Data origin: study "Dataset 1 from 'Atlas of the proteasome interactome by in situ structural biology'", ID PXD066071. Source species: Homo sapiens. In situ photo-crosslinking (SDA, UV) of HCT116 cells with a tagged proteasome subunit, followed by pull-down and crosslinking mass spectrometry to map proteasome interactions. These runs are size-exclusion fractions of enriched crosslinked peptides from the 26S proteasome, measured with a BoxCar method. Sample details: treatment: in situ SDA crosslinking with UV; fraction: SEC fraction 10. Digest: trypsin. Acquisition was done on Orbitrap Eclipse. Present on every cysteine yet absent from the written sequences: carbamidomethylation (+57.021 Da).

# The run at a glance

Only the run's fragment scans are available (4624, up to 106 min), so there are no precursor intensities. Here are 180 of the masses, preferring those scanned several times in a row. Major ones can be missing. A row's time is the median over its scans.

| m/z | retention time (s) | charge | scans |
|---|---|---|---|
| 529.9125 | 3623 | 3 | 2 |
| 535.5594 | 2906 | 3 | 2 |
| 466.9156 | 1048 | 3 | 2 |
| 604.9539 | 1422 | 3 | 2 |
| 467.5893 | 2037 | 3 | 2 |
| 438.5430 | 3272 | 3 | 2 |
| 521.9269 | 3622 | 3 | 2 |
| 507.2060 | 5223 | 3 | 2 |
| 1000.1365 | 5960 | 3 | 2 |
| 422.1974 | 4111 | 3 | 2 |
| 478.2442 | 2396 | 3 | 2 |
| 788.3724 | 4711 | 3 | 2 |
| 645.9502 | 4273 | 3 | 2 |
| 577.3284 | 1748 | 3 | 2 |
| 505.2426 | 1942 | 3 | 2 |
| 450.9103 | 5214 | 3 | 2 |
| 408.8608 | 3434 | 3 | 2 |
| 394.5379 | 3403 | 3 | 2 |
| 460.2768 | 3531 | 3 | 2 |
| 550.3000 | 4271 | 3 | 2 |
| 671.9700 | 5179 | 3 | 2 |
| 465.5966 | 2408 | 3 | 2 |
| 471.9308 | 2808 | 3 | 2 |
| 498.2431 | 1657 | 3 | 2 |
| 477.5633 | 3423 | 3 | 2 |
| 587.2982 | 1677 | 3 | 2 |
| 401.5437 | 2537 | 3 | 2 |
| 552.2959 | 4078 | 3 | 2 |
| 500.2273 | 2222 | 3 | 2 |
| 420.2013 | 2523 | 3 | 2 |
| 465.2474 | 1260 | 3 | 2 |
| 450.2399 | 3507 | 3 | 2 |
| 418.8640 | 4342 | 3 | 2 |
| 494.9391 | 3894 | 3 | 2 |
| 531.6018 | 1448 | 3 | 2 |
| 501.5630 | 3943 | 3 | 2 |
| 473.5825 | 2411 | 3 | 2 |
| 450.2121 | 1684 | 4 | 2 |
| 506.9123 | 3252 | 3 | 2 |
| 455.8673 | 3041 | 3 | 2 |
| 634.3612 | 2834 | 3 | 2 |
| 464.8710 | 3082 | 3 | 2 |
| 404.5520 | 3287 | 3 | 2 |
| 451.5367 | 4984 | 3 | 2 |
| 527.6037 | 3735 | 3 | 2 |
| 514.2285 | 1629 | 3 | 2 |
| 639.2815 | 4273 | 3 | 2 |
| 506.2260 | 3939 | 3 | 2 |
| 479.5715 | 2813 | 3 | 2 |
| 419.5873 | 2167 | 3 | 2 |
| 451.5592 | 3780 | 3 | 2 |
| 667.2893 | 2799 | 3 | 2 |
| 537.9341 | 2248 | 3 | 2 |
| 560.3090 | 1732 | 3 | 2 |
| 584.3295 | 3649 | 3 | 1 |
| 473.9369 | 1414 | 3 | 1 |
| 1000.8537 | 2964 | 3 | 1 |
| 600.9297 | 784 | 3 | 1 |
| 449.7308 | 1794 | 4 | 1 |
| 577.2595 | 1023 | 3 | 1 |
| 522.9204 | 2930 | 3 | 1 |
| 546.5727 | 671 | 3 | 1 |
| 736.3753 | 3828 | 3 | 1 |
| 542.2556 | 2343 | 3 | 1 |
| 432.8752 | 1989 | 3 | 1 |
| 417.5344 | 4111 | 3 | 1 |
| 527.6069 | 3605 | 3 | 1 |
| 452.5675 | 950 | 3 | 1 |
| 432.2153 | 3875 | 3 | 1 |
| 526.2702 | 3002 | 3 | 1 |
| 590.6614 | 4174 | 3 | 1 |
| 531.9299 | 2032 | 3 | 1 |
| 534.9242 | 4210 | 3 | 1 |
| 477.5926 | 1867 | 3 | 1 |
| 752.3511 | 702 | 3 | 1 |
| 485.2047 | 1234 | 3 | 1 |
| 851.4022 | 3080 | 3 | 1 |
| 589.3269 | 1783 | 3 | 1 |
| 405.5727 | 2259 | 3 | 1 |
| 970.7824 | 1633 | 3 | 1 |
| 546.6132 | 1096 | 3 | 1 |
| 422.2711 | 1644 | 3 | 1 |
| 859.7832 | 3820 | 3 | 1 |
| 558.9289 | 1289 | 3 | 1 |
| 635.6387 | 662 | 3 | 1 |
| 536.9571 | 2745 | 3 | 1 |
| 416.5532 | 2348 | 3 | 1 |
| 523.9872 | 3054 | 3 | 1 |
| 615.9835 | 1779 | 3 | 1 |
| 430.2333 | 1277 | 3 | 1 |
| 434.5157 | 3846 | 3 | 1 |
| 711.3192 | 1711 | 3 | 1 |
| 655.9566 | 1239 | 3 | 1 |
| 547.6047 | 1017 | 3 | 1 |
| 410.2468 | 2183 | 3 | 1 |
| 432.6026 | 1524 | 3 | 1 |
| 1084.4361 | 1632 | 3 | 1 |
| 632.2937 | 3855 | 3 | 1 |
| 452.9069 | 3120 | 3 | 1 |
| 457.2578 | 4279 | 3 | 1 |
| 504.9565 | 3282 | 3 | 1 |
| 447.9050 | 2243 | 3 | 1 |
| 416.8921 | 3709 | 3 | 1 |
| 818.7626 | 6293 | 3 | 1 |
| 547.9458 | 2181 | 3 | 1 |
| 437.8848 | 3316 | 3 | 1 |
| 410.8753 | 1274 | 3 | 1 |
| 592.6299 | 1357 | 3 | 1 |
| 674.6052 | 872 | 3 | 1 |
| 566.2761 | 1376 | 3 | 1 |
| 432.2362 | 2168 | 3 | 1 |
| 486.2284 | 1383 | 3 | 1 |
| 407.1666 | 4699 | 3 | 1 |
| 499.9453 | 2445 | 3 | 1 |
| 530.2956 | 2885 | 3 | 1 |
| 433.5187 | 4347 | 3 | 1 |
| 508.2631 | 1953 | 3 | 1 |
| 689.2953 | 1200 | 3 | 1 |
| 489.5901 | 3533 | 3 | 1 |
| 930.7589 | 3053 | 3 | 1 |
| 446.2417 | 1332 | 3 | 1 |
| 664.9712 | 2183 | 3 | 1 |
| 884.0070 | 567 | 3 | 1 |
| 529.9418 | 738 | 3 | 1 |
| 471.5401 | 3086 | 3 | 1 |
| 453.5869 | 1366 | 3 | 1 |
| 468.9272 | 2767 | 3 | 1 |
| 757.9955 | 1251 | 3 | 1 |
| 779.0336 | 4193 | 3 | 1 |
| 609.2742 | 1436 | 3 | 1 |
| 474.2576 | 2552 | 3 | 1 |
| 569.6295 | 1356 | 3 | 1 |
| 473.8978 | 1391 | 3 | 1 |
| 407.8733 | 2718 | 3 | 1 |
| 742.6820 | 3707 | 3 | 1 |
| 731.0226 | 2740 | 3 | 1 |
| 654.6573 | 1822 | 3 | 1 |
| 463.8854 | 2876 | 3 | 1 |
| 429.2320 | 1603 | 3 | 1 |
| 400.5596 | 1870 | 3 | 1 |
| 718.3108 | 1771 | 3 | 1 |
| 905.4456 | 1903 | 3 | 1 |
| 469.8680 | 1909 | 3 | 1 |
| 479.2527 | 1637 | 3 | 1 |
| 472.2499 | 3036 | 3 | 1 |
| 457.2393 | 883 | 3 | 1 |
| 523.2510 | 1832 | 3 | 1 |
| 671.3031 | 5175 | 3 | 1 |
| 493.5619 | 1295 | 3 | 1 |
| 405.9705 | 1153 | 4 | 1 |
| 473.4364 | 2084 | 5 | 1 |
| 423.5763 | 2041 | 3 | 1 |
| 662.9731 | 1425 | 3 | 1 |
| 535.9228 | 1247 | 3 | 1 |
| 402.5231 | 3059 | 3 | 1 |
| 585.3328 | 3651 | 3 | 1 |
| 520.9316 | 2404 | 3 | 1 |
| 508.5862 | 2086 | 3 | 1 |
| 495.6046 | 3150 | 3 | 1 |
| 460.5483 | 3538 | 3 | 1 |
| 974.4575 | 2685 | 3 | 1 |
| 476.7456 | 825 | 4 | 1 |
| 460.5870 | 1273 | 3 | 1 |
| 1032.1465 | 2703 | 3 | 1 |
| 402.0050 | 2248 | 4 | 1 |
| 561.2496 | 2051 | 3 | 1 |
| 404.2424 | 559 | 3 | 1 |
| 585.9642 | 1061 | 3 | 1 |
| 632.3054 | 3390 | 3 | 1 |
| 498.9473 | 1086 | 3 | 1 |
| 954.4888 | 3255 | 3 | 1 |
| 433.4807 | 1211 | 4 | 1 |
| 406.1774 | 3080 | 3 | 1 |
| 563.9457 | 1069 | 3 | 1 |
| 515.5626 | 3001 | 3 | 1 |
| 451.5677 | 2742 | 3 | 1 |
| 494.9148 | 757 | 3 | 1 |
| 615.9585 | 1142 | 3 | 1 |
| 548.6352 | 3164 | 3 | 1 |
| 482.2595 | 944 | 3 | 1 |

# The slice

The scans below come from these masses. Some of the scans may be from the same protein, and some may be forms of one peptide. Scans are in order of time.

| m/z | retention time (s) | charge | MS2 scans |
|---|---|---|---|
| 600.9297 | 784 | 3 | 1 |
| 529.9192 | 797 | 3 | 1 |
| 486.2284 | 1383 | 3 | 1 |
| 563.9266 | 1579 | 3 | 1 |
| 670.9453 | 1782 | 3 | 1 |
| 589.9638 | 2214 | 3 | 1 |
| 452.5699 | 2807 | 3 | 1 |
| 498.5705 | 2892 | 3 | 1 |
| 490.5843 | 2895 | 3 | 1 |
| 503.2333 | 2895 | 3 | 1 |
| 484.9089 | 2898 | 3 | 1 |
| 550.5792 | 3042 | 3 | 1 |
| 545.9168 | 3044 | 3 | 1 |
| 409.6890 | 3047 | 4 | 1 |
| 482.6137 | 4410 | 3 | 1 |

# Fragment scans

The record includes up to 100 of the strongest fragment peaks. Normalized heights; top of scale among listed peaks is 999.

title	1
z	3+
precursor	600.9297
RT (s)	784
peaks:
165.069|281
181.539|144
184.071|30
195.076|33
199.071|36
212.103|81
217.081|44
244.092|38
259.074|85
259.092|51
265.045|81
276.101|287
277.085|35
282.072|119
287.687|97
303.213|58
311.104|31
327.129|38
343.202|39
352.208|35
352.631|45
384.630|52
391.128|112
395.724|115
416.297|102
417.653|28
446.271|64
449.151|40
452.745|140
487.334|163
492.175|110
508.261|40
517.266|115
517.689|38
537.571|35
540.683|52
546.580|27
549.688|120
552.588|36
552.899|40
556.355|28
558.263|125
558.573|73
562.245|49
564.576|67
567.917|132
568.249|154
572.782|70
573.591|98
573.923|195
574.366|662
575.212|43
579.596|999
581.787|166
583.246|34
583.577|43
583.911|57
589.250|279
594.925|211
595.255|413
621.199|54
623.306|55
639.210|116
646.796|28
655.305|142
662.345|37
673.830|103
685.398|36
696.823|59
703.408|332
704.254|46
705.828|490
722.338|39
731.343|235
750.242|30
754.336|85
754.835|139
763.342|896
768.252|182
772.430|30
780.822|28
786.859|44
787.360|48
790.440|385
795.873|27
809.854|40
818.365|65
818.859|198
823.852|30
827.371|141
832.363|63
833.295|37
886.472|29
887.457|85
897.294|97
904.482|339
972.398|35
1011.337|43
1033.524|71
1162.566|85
Best candidate: M(+15.99)QDTM(+15.99)EENSESALRK (99%)
From: Tyrosine-protein phosphatase non-receptor type 2 (PTPN2, P17706)
Fragment ions:
* 199.071 = internal DT-18
* 212.103 = b2-64
* 217.081 = internal DT
* 244.092 = internal QD
* 259.074 = b2-17
* 259.092 = internal EE
* 276.101 = b2
* 277.085 = internal M(+15.99)E
* 287.687 = y5(2+)
* 303.213 = y2
* 327.129 = b3-64
* 343.202 = y6-18(2+)
* 352.208 = y6(2+)
* 391.128 = b3
* 395.724 = y7(2+)
* 416.297 = y3
* 452.745 = y8(2+)
* 487.334 = y4
* 492.175 = b4
* 508.261 = y9-18(2+)
* 517.266 = y9(2+)
* 556.355 = y5-18
* 572.782 = y10-18(2+)
* 574.366 = y5
* 575.212 = b5-64
* 579.596 = precursor-64(3+)
* 581.787 = y10(2+)
* 594.925 = precursor-18(3+)
* 595.255 = precursor-17(3+)
* 621.199 = b5-18
* 623.306 = y11-64(2+)
* 639.210 = b5
* 646.796 = y11-17(2+)
* 655.305 = y11(2+)
* 673.830 = y12-64(2+)
* 685.398 = y6-18
* 696.823 = y12-18(2+)
* 703.408 = y6
* 704.254 = b6-64
* 705.828 = y12(2+)
* 731.343 = y13-64(2+)
* 750.242 = b6-18
* 754.336 = y13-18(2+)
* 754.835 = y13-17(2+)
* 763.342 = y13(2+)
* 768.252 = b6
* 772.430 = y7-18
* 790.440 = y7
* 818.365 = y14-18(2+)
* 818.859 = y14-17(2+)
* 827.371 = y14(2+)
* 833.295 = b7-64
* 886.472 = y8-18
* 887.457 = y8-17
* 897.294 = b7
* 904.482 = y8
* 1011.337 = b8
* 1033.524 = y9
* 1162.566 = y10

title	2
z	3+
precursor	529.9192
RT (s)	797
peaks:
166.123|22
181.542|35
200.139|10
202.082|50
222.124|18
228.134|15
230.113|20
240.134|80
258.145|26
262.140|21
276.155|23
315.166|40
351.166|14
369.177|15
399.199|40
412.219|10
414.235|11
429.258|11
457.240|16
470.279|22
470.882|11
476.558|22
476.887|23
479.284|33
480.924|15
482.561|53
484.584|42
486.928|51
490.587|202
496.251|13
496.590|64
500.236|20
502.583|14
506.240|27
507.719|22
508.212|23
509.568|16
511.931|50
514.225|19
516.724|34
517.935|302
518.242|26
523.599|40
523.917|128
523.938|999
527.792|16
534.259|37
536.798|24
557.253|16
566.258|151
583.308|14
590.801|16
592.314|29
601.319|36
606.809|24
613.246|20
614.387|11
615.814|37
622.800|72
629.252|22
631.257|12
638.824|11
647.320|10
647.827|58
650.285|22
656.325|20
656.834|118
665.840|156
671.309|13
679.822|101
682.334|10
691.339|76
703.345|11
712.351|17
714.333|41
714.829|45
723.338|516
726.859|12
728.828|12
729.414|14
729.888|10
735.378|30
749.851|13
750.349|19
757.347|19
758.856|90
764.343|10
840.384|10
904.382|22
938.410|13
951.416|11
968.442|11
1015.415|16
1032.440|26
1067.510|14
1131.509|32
Best candidate: AASNIVQM(+15.99)KDDHDK (99%)
From: Proteasome subunit beta type-2 (PSMB2, P49721)
Fragment ions:
* 230.113 = b3
* 262.140 = y2
* 315.166 = internal SNI
* 399.199 = y3
* 414.235 = internal SNIV
* 457.240 = b5
* 482.561 = y12(3+)
* 506.240 = y13(3+)
* 507.719 = y8-18(2+)
* 508.212 = y8-17(2+)
* 514.225 = y4
* 516.724 = y8(2+)
* 523.917 = precursor-18(3+)
* 534.259 = y9-64(2+)
* 557.253 = y9-18(2+)
* 566.258 = y9(2+)
* 590.801 = y10-64(2+)
* 622.800 = y10(2+)
* 629.252 = y5
* 647.827 = y11-64(2+)
* 671.309 = y11-17(2+)
* 679.822 = y11(2+)
* 691.339 = y12-64(2+)
* 714.333 = y12-18(2+)
* 714.829 = y12-17(2+)
* 723.338 = y12(2+)
* 726.859 = y13-64(2+)
* 749.851 = y13-18(2+)
* 750.349 = y13-17(2+)
* 757.347 = y6
* 758.856 = y13(2+)
* 840.384 = y7-64
* 904.382 = y7
* 968.442 = y8-64
* 1015.415 = y8-17
* 1032.440 = y8
* 1067.510 = y9-64
* 1131.509 = y9

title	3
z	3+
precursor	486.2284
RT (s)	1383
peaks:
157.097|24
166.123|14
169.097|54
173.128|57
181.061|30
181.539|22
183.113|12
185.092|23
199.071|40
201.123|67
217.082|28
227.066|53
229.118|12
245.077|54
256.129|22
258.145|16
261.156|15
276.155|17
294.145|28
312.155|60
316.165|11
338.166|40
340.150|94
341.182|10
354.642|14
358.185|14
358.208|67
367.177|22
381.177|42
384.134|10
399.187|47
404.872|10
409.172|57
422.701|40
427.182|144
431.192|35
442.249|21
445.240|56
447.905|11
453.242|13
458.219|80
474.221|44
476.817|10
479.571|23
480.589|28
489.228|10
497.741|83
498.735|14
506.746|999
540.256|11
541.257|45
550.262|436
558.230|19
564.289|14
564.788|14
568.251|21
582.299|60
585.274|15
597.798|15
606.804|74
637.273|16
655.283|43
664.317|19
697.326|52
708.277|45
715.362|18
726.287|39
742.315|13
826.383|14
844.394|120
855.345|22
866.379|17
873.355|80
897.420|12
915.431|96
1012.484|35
Best candidate: EDLSPAFDHSPNK (99%)
From: Tyrosine-protein phosphatase non-receptor type 2 (PTPN2, P17706)
Fragment ions:
* 157.097 = internal SP-28
* 169.097 = internal PA
* 173.128 = internal LS-28
* 183.113 = internal LS-18
* 185.092 = internal SP
* 201.123 = internal LS
* 217.082 = a2
* 227.066 = b2-18
* 229.118 = internal DL
* 245.077 = b2
* 256.129 = internal SPA
* 261.156 = y2
* 316.165 = internal PAF
* 340.150 = b3-18
* 341.182 = y3-17
* 358.208 = y3
* 367.177 = y10(3+)
* 404.872 = y11(3+)
* 422.701 = y7(2+)
* 427.182 = b4-18
* 431.192 = internal PAFD
* 445.240 = y4
* 458.219 = y8(2+)
* 497.741 = y9-18(2+)
* 506.746 = y9(2+)
* 541.257 = y10-18(2+)
* 550.262 = y10(2+)
* 564.289 = y5-18
* 568.251 = internal PAFDH
* 582.299 = y5
* 597.798 = y11-18(2+)
* 606.804 = y11(2+)
* 655.283 = internal PAFDHS
* 664.317 = y12(2+)
* 697.326 = y6
* 826.383 = y7-18
* 844.394 = y7
* 897.420 = y8-18
* 915.431 = y8
* 1012.484 = y9

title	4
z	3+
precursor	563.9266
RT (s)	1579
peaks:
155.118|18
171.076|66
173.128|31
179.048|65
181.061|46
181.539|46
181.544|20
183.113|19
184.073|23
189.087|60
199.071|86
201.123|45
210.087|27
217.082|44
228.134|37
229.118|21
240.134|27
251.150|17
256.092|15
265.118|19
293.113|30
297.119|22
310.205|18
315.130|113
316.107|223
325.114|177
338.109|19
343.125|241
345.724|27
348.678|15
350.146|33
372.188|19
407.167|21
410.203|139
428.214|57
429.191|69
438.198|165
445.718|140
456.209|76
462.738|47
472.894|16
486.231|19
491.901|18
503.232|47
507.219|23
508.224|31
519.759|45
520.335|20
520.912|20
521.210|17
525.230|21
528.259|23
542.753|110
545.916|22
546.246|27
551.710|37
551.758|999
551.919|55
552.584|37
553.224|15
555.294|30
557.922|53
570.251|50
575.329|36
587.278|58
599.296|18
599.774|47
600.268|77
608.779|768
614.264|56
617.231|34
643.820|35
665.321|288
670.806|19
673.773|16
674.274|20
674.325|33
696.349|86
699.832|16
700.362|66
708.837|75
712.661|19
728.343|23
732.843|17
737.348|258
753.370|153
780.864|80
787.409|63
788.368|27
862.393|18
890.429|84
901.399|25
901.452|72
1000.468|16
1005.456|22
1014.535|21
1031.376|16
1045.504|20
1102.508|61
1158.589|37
Best candidate: ESGSLNPDHGPAVIHC (99%)
From: Tyrosine-protein phosphatase non-receptor type 2 (PTPN2, P17706)
Fragment ions:
* 173.128 = internal SL-28
* 179.048 = y1
* 183.113 = internal SL-18
* 189.087 = a2
* 199.071 = b2-18
* 201.123 = internal SL
* 217.082 = b2
* 228.134 = internal LN
* 251.150 = internal IH
* 256.092 = b3-18
* 316.107 = y2
* 343.125 = b4-18
* 348.678 = y6(2+)
* 350.146 = internal PDH
* 372.188 = internal GSLN
* 407.167 = internal PDHG
* 429.191 = y3
* 445.718 = y8(2+)
* 456.209 = b5-18
* 472.894 = y13(3+)
* 491.901 = y14(3+)
* 503.232 = y9(2+)
* 520.912 = y15(3+)
* 528.259 = y4
* 542.753 = y10-18(2+)
* 546.246 = b11(2+)
* 551.758 = y10(2+)
* 557.922 = precursor-18(3+)
* 570.251 = b6-18
* 599.296 = y5
* 599.774 = y11-18(2+)
* 600.268 = y11-17(2+)
* 608.779 = y11(2+)
* 665.321 = y12(2+)
* 696.349 = y6
* 699.832 = y13-18(2+)
* 708.837 = y13(2+)
* 728.343 = y14-18(2+)
* 737.348 = y14(2+)
* 753.370 = y7
* 780.864 = y15(2+)
* 890.429 = y8
* 1005.456 = y9
* 1102.508 = y10

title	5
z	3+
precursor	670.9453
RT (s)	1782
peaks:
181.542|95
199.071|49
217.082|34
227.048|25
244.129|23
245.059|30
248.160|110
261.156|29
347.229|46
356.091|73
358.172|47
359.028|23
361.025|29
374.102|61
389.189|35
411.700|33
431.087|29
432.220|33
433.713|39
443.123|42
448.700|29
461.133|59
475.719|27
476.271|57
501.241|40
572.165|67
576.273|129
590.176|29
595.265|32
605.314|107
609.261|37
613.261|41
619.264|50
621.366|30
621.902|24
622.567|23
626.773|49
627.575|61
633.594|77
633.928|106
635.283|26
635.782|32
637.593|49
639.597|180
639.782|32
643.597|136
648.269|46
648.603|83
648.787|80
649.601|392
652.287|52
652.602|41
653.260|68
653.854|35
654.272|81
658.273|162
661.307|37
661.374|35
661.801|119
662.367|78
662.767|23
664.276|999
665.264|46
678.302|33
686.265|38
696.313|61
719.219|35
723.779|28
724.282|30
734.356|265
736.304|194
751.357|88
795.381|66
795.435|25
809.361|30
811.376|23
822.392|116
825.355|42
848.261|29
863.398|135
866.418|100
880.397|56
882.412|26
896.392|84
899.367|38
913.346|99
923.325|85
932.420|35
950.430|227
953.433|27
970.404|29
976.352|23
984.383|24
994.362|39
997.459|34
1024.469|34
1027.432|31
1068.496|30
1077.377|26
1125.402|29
Best candidate: none found

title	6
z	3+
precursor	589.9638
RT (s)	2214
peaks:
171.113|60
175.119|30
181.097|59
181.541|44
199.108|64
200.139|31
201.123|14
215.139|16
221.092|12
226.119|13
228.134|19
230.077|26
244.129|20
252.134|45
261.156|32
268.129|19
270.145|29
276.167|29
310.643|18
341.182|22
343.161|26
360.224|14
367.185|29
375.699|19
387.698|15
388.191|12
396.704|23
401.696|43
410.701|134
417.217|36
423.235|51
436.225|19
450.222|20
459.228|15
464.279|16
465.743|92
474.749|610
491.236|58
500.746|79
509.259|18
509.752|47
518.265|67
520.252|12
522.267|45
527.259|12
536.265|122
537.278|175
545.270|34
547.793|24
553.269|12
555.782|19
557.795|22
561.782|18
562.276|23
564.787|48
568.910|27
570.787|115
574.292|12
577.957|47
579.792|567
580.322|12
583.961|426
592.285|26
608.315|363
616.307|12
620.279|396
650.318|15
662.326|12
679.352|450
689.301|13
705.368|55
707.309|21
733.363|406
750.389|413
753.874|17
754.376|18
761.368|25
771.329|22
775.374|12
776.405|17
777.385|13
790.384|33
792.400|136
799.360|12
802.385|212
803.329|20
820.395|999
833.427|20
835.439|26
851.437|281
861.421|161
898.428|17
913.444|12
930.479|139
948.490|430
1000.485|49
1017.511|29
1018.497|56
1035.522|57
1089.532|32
Best candidate: RNGYELSPTAAANFTR (99%)
From: Proteasome subunit beta type-2 (PSMB2, P49721)
Fragment ions:
* 171.113 = internal PT-28
* 175.119 = y1
* 181.097 = internal PT-18
* 199.108 = internal PT
* 201.123 = internal LS
* 221.092 = internal GY
* 226.119 = internal TAA-18
* 244.129 = internal TAA
* 252.134 = internal PTA-18
* 270.145 = internal PTA
* 276.167 = y2
* 310.643 = b5(2+)
* 341.182 = internal PTAA
* 367.185 = b6(2+)
* 375.699 = y7(2+)
* 401.696 = b7-18(2+)
* 410.701 = b7(2+)
* 417.217 = y8-18(2+)
* 423.235 = y3
* 450.222 = b8-18(2+)
* 459.228 = b8(2+)
* 465.743 = y9-18(2+)
* 474.749 = y9(2+)
* 491.236 = b4
* 500.746 = b9-18(2+)
* 509.259 = y10-18(2+)
* 509.752 = b9(2+)
* 518.265 = y10(2+)
* 520.252 = y4-17
* 536.265 = b10-18(2+)
* 537.278 = y4
* 545.270 = b10(2+)
* 583.961 = precursor-18(3+)
* 592.285 = a5
* 608.315 = y5
* 616.307 = b12(2+)
* 620.279 = b5
* 662.326 = y6-17
* 679.352 = y6
* 705.368 = a6
* 733.363 = b6
* 750.389 = y7
* 792.400 = a7
* 802.385 = b7-18
* 820.395 = b7
* 833.427 = y8-18
* 851.437 = y8
* 930.479 = y9-18
* 948.490 = y9
* 1000.485 = b9-18
* 1017.511 = y10-18
* 1018.497 = b9
* 1035.522 = y10
* 1089.532 = b10

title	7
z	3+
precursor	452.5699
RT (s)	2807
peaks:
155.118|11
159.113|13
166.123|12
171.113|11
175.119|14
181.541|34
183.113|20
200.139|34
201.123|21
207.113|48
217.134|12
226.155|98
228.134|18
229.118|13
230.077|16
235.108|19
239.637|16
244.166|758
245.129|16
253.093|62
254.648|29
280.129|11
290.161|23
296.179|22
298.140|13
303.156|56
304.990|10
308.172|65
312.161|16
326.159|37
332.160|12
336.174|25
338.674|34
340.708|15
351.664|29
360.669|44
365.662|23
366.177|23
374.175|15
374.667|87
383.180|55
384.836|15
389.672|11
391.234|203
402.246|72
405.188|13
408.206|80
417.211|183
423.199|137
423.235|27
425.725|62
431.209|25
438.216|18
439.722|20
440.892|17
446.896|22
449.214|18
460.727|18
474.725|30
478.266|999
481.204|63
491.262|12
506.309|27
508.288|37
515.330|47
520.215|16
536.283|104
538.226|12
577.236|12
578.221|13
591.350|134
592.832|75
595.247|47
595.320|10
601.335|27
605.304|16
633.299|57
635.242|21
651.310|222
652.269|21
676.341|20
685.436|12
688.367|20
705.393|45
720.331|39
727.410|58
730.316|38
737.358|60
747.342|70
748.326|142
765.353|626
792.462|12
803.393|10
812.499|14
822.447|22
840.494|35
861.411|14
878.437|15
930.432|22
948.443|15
Best candidate: GIHDLDNISFPK (99%)
From: Proteasome subunit beta type-2 (PSMB2, P49721)
Fragment ions:
* 171.113 = b2
* 183.113 = internal IS-18
* 200.139 = internal NI-28
* 201.123 = internal IS
* 207.113 = internal SF-28
* 217.134 = internal FP-28
* 226.155 = y2-18
* 228.134 = internal NI
* 229.118 = internal DL
* 230.077 = internal DN
* 235.108 = internal SF
* 239.637 = y4(2+)
* 244.166 = y2
* 245.129 = internal FP
* 253.093 = internal HD
* 290.161 = b3-18
* 296.179 = y5(2+)
* 308.172 = b3
* 326.159 = b6(2+)
* 332.160 = internal SFP
* 366.177 = internal IHD
* 374.175 = b7-18(2+)
* 374.667 = b7-17(2+)
* 383.180 = b7(2+)
* 391.234 = y3
* 405.188 = b4-18
* 423.199 = b4
* 431.209 = b8-17(2+)
* 439.722 = b8(2+)
* 446.896 = precursor-17(3+)
* 474.725 = b9-17(2+)
* 478.266 = y4
* 481.204 = internal HDLD
* 508.288 = a5
* 536.283 = b5
* 591.350 = y5
* 605.304 = b11(2+)
* 633.299 = b6-18
* 651.310 = b6
* 688.367 = y6-17
* 705.393 = y6
* 737.358 = a7
* 747.342 = b7-18
* 748.326 = b7-17
* 765.353 = b7
* 803.393 = y7-17
* 861.411 = b8-17
* 878.437 = b8
* 948.443 = b9-17

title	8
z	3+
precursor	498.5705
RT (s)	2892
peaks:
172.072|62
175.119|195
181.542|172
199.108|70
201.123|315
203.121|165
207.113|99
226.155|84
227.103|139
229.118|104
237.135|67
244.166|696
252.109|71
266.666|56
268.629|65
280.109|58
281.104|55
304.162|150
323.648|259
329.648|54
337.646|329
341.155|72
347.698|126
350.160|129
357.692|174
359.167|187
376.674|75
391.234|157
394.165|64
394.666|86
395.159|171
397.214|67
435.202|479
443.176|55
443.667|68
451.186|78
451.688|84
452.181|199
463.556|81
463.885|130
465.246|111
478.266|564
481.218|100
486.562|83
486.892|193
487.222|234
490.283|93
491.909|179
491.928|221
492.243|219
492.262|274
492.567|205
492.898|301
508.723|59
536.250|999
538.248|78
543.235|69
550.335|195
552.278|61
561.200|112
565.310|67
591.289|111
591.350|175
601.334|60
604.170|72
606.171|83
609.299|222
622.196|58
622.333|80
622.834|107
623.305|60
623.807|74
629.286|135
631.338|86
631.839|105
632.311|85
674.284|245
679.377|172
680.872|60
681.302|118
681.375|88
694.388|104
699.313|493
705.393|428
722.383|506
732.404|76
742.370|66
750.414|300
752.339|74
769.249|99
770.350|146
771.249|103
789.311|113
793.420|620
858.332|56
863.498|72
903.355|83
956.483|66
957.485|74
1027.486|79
Compared with scan 7, the neutral mass is about 138.00 Da heavier. Shared peaks include scan 7's y2, y3, y4, y5 and y6. Shifted by that mass, divided by the ion's charge: that scan's b4 to 561.200 (b5 here), b5 to 674.284 (b6 here), b6 to 789.311 (b7 here), b6(2+) to 395.159 (b7(2+) here), b7 to 903.355 (b8 here).
Best candidate: NGIHDLDNISFPK and an aluminium ion in place of three protons (+23.958 Da), position not fixed by the fragments (90%)
From: Proteasome subunit beta type-2 (PSMB2, P49721)
Fragment ions:
* 172.072 = b2
* 226.155 = y2-18
* 244.166 = y2
* 281.104 = b5(2+)
* 337.646 = b6(2+)
* 391.234 = y3
* 395.159 = b7(2+)
* 443.176 = b8-18(2+)
* 443.667 = b8-17(2+)
* 452.181 = b8(2+)
* 478.266 = y4
* 492.567 = precursor-18(3+)
* 492.898 = precursor-17(3+)
* 508.723 = b9(2+)
* 543.235 = b10-18(2+)
* 561.200 = b5
* 591.350 = y5
* 674.284 = b6
* 705.393 = y6
* 789.311 = b7
* 903.355 = b8

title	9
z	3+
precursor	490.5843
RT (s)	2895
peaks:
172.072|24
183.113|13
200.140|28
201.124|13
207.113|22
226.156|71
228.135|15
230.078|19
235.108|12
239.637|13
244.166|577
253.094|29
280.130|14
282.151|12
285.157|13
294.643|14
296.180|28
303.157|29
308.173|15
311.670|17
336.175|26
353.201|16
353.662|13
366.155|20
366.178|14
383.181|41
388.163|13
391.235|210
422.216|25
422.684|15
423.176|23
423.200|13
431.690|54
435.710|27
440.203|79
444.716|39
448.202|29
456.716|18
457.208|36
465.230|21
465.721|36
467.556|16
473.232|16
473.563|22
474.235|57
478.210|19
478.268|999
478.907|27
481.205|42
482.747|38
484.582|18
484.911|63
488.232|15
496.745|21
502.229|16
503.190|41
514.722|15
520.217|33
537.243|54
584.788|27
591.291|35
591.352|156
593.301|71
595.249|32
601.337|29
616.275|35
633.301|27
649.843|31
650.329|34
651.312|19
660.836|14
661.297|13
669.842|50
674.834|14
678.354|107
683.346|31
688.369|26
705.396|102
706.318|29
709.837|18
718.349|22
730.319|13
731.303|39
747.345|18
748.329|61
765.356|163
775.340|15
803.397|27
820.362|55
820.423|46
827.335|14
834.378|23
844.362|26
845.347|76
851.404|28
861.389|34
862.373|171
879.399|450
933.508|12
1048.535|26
Relative to scan 8, the neutral mass is about 23.96 Da lighter. Shared peaks include scan 8's b2, y2, y3, y4, y5 and y6. Shifted by that mass, divided by the ion's charge: scan 8's b5 to 537.243, b6 to 650.329, b7 to 765.356, b7(2+) to 383.181, b8 to 879.399.
Best candidate: NGIHDLDNISFPK (99%)
From: Proteasome subunit beta type-2 (PSMB2, P49721)
Fragment ions:
* 172.072 = b2
* 183.113 = internal IS-18
* 200.140 = internal NI-28
* 201.124 = internal IS
* 207.113 = internal SF-28
* 226.156 = y2-18
* 228.135 = internal NI
* 230.078 = internal DN
* 235.108 = internal SF
* 239.637 = y4(2+)
* 244.166 = y2
* 253.094 = internal HD
* 285.157 = b3
* 296.180 = y5(2+)
* 308.173 = internal GIH
* 353.201 = y6(2+)
* 366.178 = internal IHD
* 383.181 = b7(2+)
* 391.235 = y3
* 422.216 = b4
* 423.200 = internal GIHD
* 431.690 = b8-17(2+)
* 440.203 = b8(2+)
* 478.268 = y4
* 481.205 = internal HDLD
* 484.582 = precursor-18(3+)
* 484.911 = precursor-17(3+)
* 488.232 = b9-17(2+)
* 496.745 = b9(2+)
* 520.217 = b5-17
* 537.243 = b5
* 584.788 = y10-17(2+)
* 591.352 = y5
* 593.301 = y10(2+)
* 633.301 = b6-17
* 649.843 = y11(2+)
* 650.329 = b6
* 669.842 = y12-17(2+)
* 678.354 = y12(2+)
* 688.369 = y6-17
* 705.396 = y6
* 747.345 = b7-18
* 748.329 = b7-17
* 765.356 = b7
* 803.397 = y7-17
* 820.423 = y7
* 851.404 = a8
* 861.389 = b8-18
* 862.373 = b8-17
* 879.399 = b8
* 933.508 = y8
* 1048.535 = y9

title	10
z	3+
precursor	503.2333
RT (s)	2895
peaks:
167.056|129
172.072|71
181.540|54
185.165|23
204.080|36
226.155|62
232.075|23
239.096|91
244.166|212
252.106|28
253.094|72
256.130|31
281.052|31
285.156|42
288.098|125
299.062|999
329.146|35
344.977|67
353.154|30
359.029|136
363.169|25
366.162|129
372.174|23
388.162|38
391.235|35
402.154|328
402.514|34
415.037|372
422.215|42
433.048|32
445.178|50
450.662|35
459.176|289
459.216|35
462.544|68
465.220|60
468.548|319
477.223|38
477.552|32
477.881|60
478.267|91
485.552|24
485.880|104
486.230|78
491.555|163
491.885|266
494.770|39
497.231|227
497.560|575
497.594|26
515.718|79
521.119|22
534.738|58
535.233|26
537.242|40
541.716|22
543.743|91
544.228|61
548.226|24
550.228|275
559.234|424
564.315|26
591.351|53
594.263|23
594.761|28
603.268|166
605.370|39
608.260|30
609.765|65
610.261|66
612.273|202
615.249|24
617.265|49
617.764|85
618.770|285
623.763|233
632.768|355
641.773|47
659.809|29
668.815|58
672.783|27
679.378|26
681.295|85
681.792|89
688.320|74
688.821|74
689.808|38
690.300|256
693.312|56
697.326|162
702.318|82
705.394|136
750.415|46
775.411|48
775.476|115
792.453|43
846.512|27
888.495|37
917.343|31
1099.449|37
Compared with scan 9, the neutral mass is about 37.95 Da heavier. Shared peaks include that scan's b3, b4, b5, y2, y3, y4, y5 and y6. Moved by the same mass, divided by the ion's charge: that scan's b7(2+) to 402.154, b8 to 917.343, b8(2+) to 459.176, b9(2+) to 515.718, y10(2+) to 612.273.
Best candidate: NGIHDLDNISFPK with a calcium ion in place of two protons (+37.947 Da) (unlocalised) (90%)
From: Proteasome subunit beta type-2 (PSMB2, P49721)
Fragment ions:
* 172.072 = b2
* 226.155 = y2-18
* 244.166 = y2
* 253.094 = internal HD
* 285.156 = b3
* 391.235 = y3
* 402.154 = b7(2+)
* 422.215 = b4
* 450.662 = b8-17(2+)
* 459.176 = b8(2+)
* 465.220 = y12(3+)
* 477.223 = y8-18(2+)
* 478.267 = y4
* 486.230 = y8(2+)
* 497.231 = precursor-18(3+)
* 497.560 = precursor-17(3+)
* 515.718 = b9(2+)
* 534.738 = y9-18(2+)
* 535.233 = y9-17(2+)
* 537.242 = b5
* 543.743 = y9(2+)
* 550.228 = b10-18(2+)
* 559.234 = b10(2+)
* 591.351 = y5
* 603.268 = y10-18(2+)
* 612.273 = y10(2+)
* 623.763 = b11-18(2+)
* 632.768 = b11(2+)
* 659.809 = y11-18(2+)
* 668.815 = y11(2+)
* 672.783 = b12-17(2+)
* 681.295 = b12(2+)
* 681.792 = b12(2+) 13C
* 688.320 = y12-18(2+)
* 688.821 = y12-18(2+) 13C
* 697.326 = y12(2+)
* 705.394 = y6
* 917.343 = b8
* 1099.449 = b10-18

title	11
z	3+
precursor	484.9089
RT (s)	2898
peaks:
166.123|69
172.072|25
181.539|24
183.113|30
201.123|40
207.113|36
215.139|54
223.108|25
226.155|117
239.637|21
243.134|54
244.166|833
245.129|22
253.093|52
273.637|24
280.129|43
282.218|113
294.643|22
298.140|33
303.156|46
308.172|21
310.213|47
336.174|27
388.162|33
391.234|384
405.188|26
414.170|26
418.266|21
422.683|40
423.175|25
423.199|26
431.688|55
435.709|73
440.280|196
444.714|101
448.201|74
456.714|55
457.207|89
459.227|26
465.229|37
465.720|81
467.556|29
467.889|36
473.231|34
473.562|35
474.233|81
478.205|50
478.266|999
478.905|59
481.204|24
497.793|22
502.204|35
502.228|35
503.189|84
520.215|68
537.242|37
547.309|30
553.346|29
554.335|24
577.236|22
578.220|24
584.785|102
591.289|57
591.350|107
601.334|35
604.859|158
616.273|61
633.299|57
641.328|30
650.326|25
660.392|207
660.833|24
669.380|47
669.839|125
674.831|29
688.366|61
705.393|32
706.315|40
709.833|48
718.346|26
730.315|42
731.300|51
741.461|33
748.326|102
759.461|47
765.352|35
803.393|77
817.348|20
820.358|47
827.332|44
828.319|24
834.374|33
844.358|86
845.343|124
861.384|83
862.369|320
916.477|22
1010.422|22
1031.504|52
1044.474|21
Best candidate: no confident match

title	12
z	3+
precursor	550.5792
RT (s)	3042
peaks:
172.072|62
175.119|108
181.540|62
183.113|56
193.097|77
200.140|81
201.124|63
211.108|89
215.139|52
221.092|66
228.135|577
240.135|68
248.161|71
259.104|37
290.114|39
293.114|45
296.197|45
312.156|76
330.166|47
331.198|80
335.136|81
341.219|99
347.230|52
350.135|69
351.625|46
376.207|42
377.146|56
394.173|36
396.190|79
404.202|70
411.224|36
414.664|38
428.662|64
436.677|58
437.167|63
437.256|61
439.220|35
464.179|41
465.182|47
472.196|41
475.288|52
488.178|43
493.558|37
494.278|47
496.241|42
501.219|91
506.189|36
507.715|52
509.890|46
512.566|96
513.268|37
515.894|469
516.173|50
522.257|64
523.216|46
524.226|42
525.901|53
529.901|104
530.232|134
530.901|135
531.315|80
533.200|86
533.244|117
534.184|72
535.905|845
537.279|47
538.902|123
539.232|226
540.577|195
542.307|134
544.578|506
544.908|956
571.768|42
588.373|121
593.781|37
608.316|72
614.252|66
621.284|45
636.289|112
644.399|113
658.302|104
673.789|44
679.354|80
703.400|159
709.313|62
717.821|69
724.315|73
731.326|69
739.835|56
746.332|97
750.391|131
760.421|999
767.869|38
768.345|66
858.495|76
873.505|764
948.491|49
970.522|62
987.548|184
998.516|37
Best candidate: unassigned

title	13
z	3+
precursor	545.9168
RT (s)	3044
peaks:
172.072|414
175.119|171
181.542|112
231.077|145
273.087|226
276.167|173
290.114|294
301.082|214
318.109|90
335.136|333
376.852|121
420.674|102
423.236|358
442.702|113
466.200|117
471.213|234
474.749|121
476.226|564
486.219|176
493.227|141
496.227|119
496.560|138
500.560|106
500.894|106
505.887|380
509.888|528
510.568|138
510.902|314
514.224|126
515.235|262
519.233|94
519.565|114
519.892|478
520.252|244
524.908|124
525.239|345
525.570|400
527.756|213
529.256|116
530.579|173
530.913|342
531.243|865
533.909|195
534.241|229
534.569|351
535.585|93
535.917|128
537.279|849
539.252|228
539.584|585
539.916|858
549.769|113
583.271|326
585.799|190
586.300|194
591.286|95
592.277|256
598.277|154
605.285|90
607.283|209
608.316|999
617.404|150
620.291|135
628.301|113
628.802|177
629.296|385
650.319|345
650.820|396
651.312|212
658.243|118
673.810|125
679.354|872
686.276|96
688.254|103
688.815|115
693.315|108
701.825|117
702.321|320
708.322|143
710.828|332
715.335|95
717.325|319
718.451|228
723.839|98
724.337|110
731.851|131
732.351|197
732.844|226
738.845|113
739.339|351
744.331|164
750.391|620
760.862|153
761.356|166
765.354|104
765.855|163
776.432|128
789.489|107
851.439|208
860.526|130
Relative to scan 6, the neutral mass is about 132.14 Da lighter. The peaks in common include that scan's y2, y3, y4, y5, y6, y7, y8 and y9(2+). Moved by the same mass: scan 6's b7 to 688.254 (b6 here).
Best candidate: NGYELSPTAAANFTR plus an aluminium ion in place of three protons (+23.958 Da), site not determined (90%)
From: Proteasome subunit beta type-2 (PSMB2, P49721)
Fragment ions:
* 172.072 = b2
* 175.119 = y1
* 276.167 = y2
* 318.109 = b3-17
* 335.136 = b3
* 423.236 = y3
* 474.749 = y9(2+)
* 520.252 = y4-17
* 537.279 = y4
* 539.916 = precursor-18(3+)
* 591.286 = y5-17
* 608.316 = y5
* 651.312 = y12(2+)
* 679.354 = y6
* 688.254 = b6
* 723.839 = y13-18(2+)
* 724.337 = y13-18(2+) 13C
* 732.844 = y13(2+)
* 750.391 = y7
* 761.356 = y14(2+)
* 851.439 = y8

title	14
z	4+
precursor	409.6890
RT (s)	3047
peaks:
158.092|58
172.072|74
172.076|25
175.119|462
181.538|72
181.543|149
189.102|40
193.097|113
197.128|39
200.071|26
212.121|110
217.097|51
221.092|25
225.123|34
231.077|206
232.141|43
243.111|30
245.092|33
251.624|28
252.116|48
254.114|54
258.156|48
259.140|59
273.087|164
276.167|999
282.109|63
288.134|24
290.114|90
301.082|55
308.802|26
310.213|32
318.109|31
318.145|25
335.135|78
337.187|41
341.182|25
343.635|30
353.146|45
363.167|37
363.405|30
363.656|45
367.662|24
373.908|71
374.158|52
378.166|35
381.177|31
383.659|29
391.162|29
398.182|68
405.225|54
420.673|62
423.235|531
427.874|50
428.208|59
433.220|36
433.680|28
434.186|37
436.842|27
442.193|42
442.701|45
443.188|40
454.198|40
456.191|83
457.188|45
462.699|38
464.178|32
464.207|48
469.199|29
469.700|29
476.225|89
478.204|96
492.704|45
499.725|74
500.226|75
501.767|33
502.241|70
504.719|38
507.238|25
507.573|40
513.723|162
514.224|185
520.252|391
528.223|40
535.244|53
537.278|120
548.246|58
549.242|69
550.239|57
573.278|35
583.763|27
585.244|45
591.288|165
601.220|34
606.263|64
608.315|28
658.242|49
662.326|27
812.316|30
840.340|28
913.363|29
Same neutral mass as scan 13, at another charge and at about the same time. The peaks in common include that scan's b2, b3, y1, y2, y3, y4 and y5.
Best candidate: NGYELSPTAAANFTR with an aluminium ion in place of three protons (+23.958 Da); the site is not settled (90%)
From: Proteasome subunit beta type-2 (PSMB2, P49721)
Fragment ions:
* 158.092 = y1-17
* 172.072 = b2
* 175.119 = y1
* 193.097 = internal GY-28
* 212.121 = y3(2+)
* 221.092 = internal GY
* 258.156 = y2-18
* 259.140 = y2-17
* 276.167 = y2
* 318.109 = b3-17
* 335.135 = b3
* 341.182 = internal PTAA
* 363.167 = internal NFT
* 381.177 = y14(4+)
* 405.225 = y3-18
* 423.235 = y3
* 520.252 = y4-17
* 537.278 = y4
* 591.288 = y5-17
* 601.220 = b5
* 608.315 = y5
* 662.326 = y6-17

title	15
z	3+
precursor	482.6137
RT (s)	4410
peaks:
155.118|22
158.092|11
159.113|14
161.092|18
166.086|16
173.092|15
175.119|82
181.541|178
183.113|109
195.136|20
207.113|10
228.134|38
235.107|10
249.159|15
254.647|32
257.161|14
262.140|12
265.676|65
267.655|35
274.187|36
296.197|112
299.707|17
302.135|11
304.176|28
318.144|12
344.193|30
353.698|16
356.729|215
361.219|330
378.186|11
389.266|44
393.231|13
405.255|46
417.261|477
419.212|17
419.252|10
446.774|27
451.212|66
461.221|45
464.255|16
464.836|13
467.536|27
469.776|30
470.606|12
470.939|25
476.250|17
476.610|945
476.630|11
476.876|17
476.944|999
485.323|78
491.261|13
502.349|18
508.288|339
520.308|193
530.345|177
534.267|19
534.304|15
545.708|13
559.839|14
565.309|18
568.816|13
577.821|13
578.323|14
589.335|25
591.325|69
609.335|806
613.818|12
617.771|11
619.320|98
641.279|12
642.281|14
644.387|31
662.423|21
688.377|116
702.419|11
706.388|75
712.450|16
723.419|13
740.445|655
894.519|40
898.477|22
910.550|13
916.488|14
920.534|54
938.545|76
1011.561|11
Best candidate: RFILN(-17.03)LPTFSVR (55%)
From: Proteasome subunit beta type-2 (PSMB2, P49721), if the peptide is right
Fragment ions:
* 158.092 = y1-17
* 175.119 = y1
* 207.113 = internal FS-28
* 235.107 = internal FS
* 254.647 = y4(2+)
* 257.161 = y2-17
* 265.676 = b4(2+)
* 274.187 = y2
* 304.176 = b2
* 344.193 = y3-17
* 353.698 = y6(2+)
* 361.219 = y3
* 389.266 = a3
* 417.261 = b3
* 419.252 = b7(2+)
* 469.776 = b8(2+)
* 476.610 = precursor-18(3+)
* 476.944 = precursor-18(3+) 13C
* 491.261 = y4-17
* 502.349 = a4
* 508.288 = y4
* 530.345 = b4
* 534.304 = b9-18(2+)
* 577.821 = b10-18(2+)
* 578.323 = b10-18(2+) 13C
* 591.325 = y5-18
* 609.335 = y5
* 688.377 = y6-18
* 706.388 = y6
* 712.450 = a6
* 723.419 = b6-17
* 740.445 = b6
* 898.477 = y8-18
* 910.550 = a8
* 916.488 = y8
* 920.534 = b8-18
* 938.545 = b8
* 1011.561 = y9-18

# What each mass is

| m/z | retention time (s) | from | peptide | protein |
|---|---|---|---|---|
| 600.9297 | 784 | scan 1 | M(+15.99)QDTM(+15.99)EENSESALRK | PTPN2 |
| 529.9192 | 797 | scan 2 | AASNIVQM(+15.99)KDDHDK | PSMB2 |
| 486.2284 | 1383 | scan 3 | EDLSPAFDHSPNK | PTPN2 |
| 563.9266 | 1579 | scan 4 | ESGSLNPDHGPAVIHC | PTPN2 |
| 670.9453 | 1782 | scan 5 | no label | - |
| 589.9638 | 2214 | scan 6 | RNGYELSPTAAANFTR | PSMB2 |
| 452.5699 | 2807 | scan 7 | GIHDLDNISFPK | PSMB2 |
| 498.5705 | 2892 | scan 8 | NGIHDLDNISFPK with an aluminium ion in place of three protons (+23.958 Da); the site is not settled | PSMB2 |
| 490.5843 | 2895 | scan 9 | NGIHDLDNISFPK | PSMB2 |
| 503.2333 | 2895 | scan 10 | NGIHDLDNISFPK plus a calcium ion in place of two protons (+37.947 Da), site not determined | PSMB2 |
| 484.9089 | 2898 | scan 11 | no label | - |
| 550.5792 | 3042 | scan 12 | no label | - |
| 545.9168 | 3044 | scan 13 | NGYELSPTAAANFTR + an aluminium ion in place of three protons (+23.958 Da) (site open) | PSMB2 |
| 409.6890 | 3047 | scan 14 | NGYELSPTAAANFTR with an aluminium ion in place of three protons (+23.958 Da) (unlocalised) | PSMB2 |
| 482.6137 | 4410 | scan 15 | RFILN(-17.03)LPTFSVR (uncertain) | PSMB2, if the peptide is right |

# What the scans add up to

- Scans 1, 3 and 4: 3 peptides of Tyrosine-protein phosphatase non-receptor type 2 (PTPN2, P17706). These scans cover residues 201-216, 295-307 and 337-351 of its 415 residues.
- Scans 2, 6, 7, 8, 9, 10, 13 and 14: 5 peptides of Proteasome subunit beta type-2 (PSMB2, P49721). These scans cover residues 21-34, 70-85 and 186-198 of its 201 residues. Scan 15 may belong here too.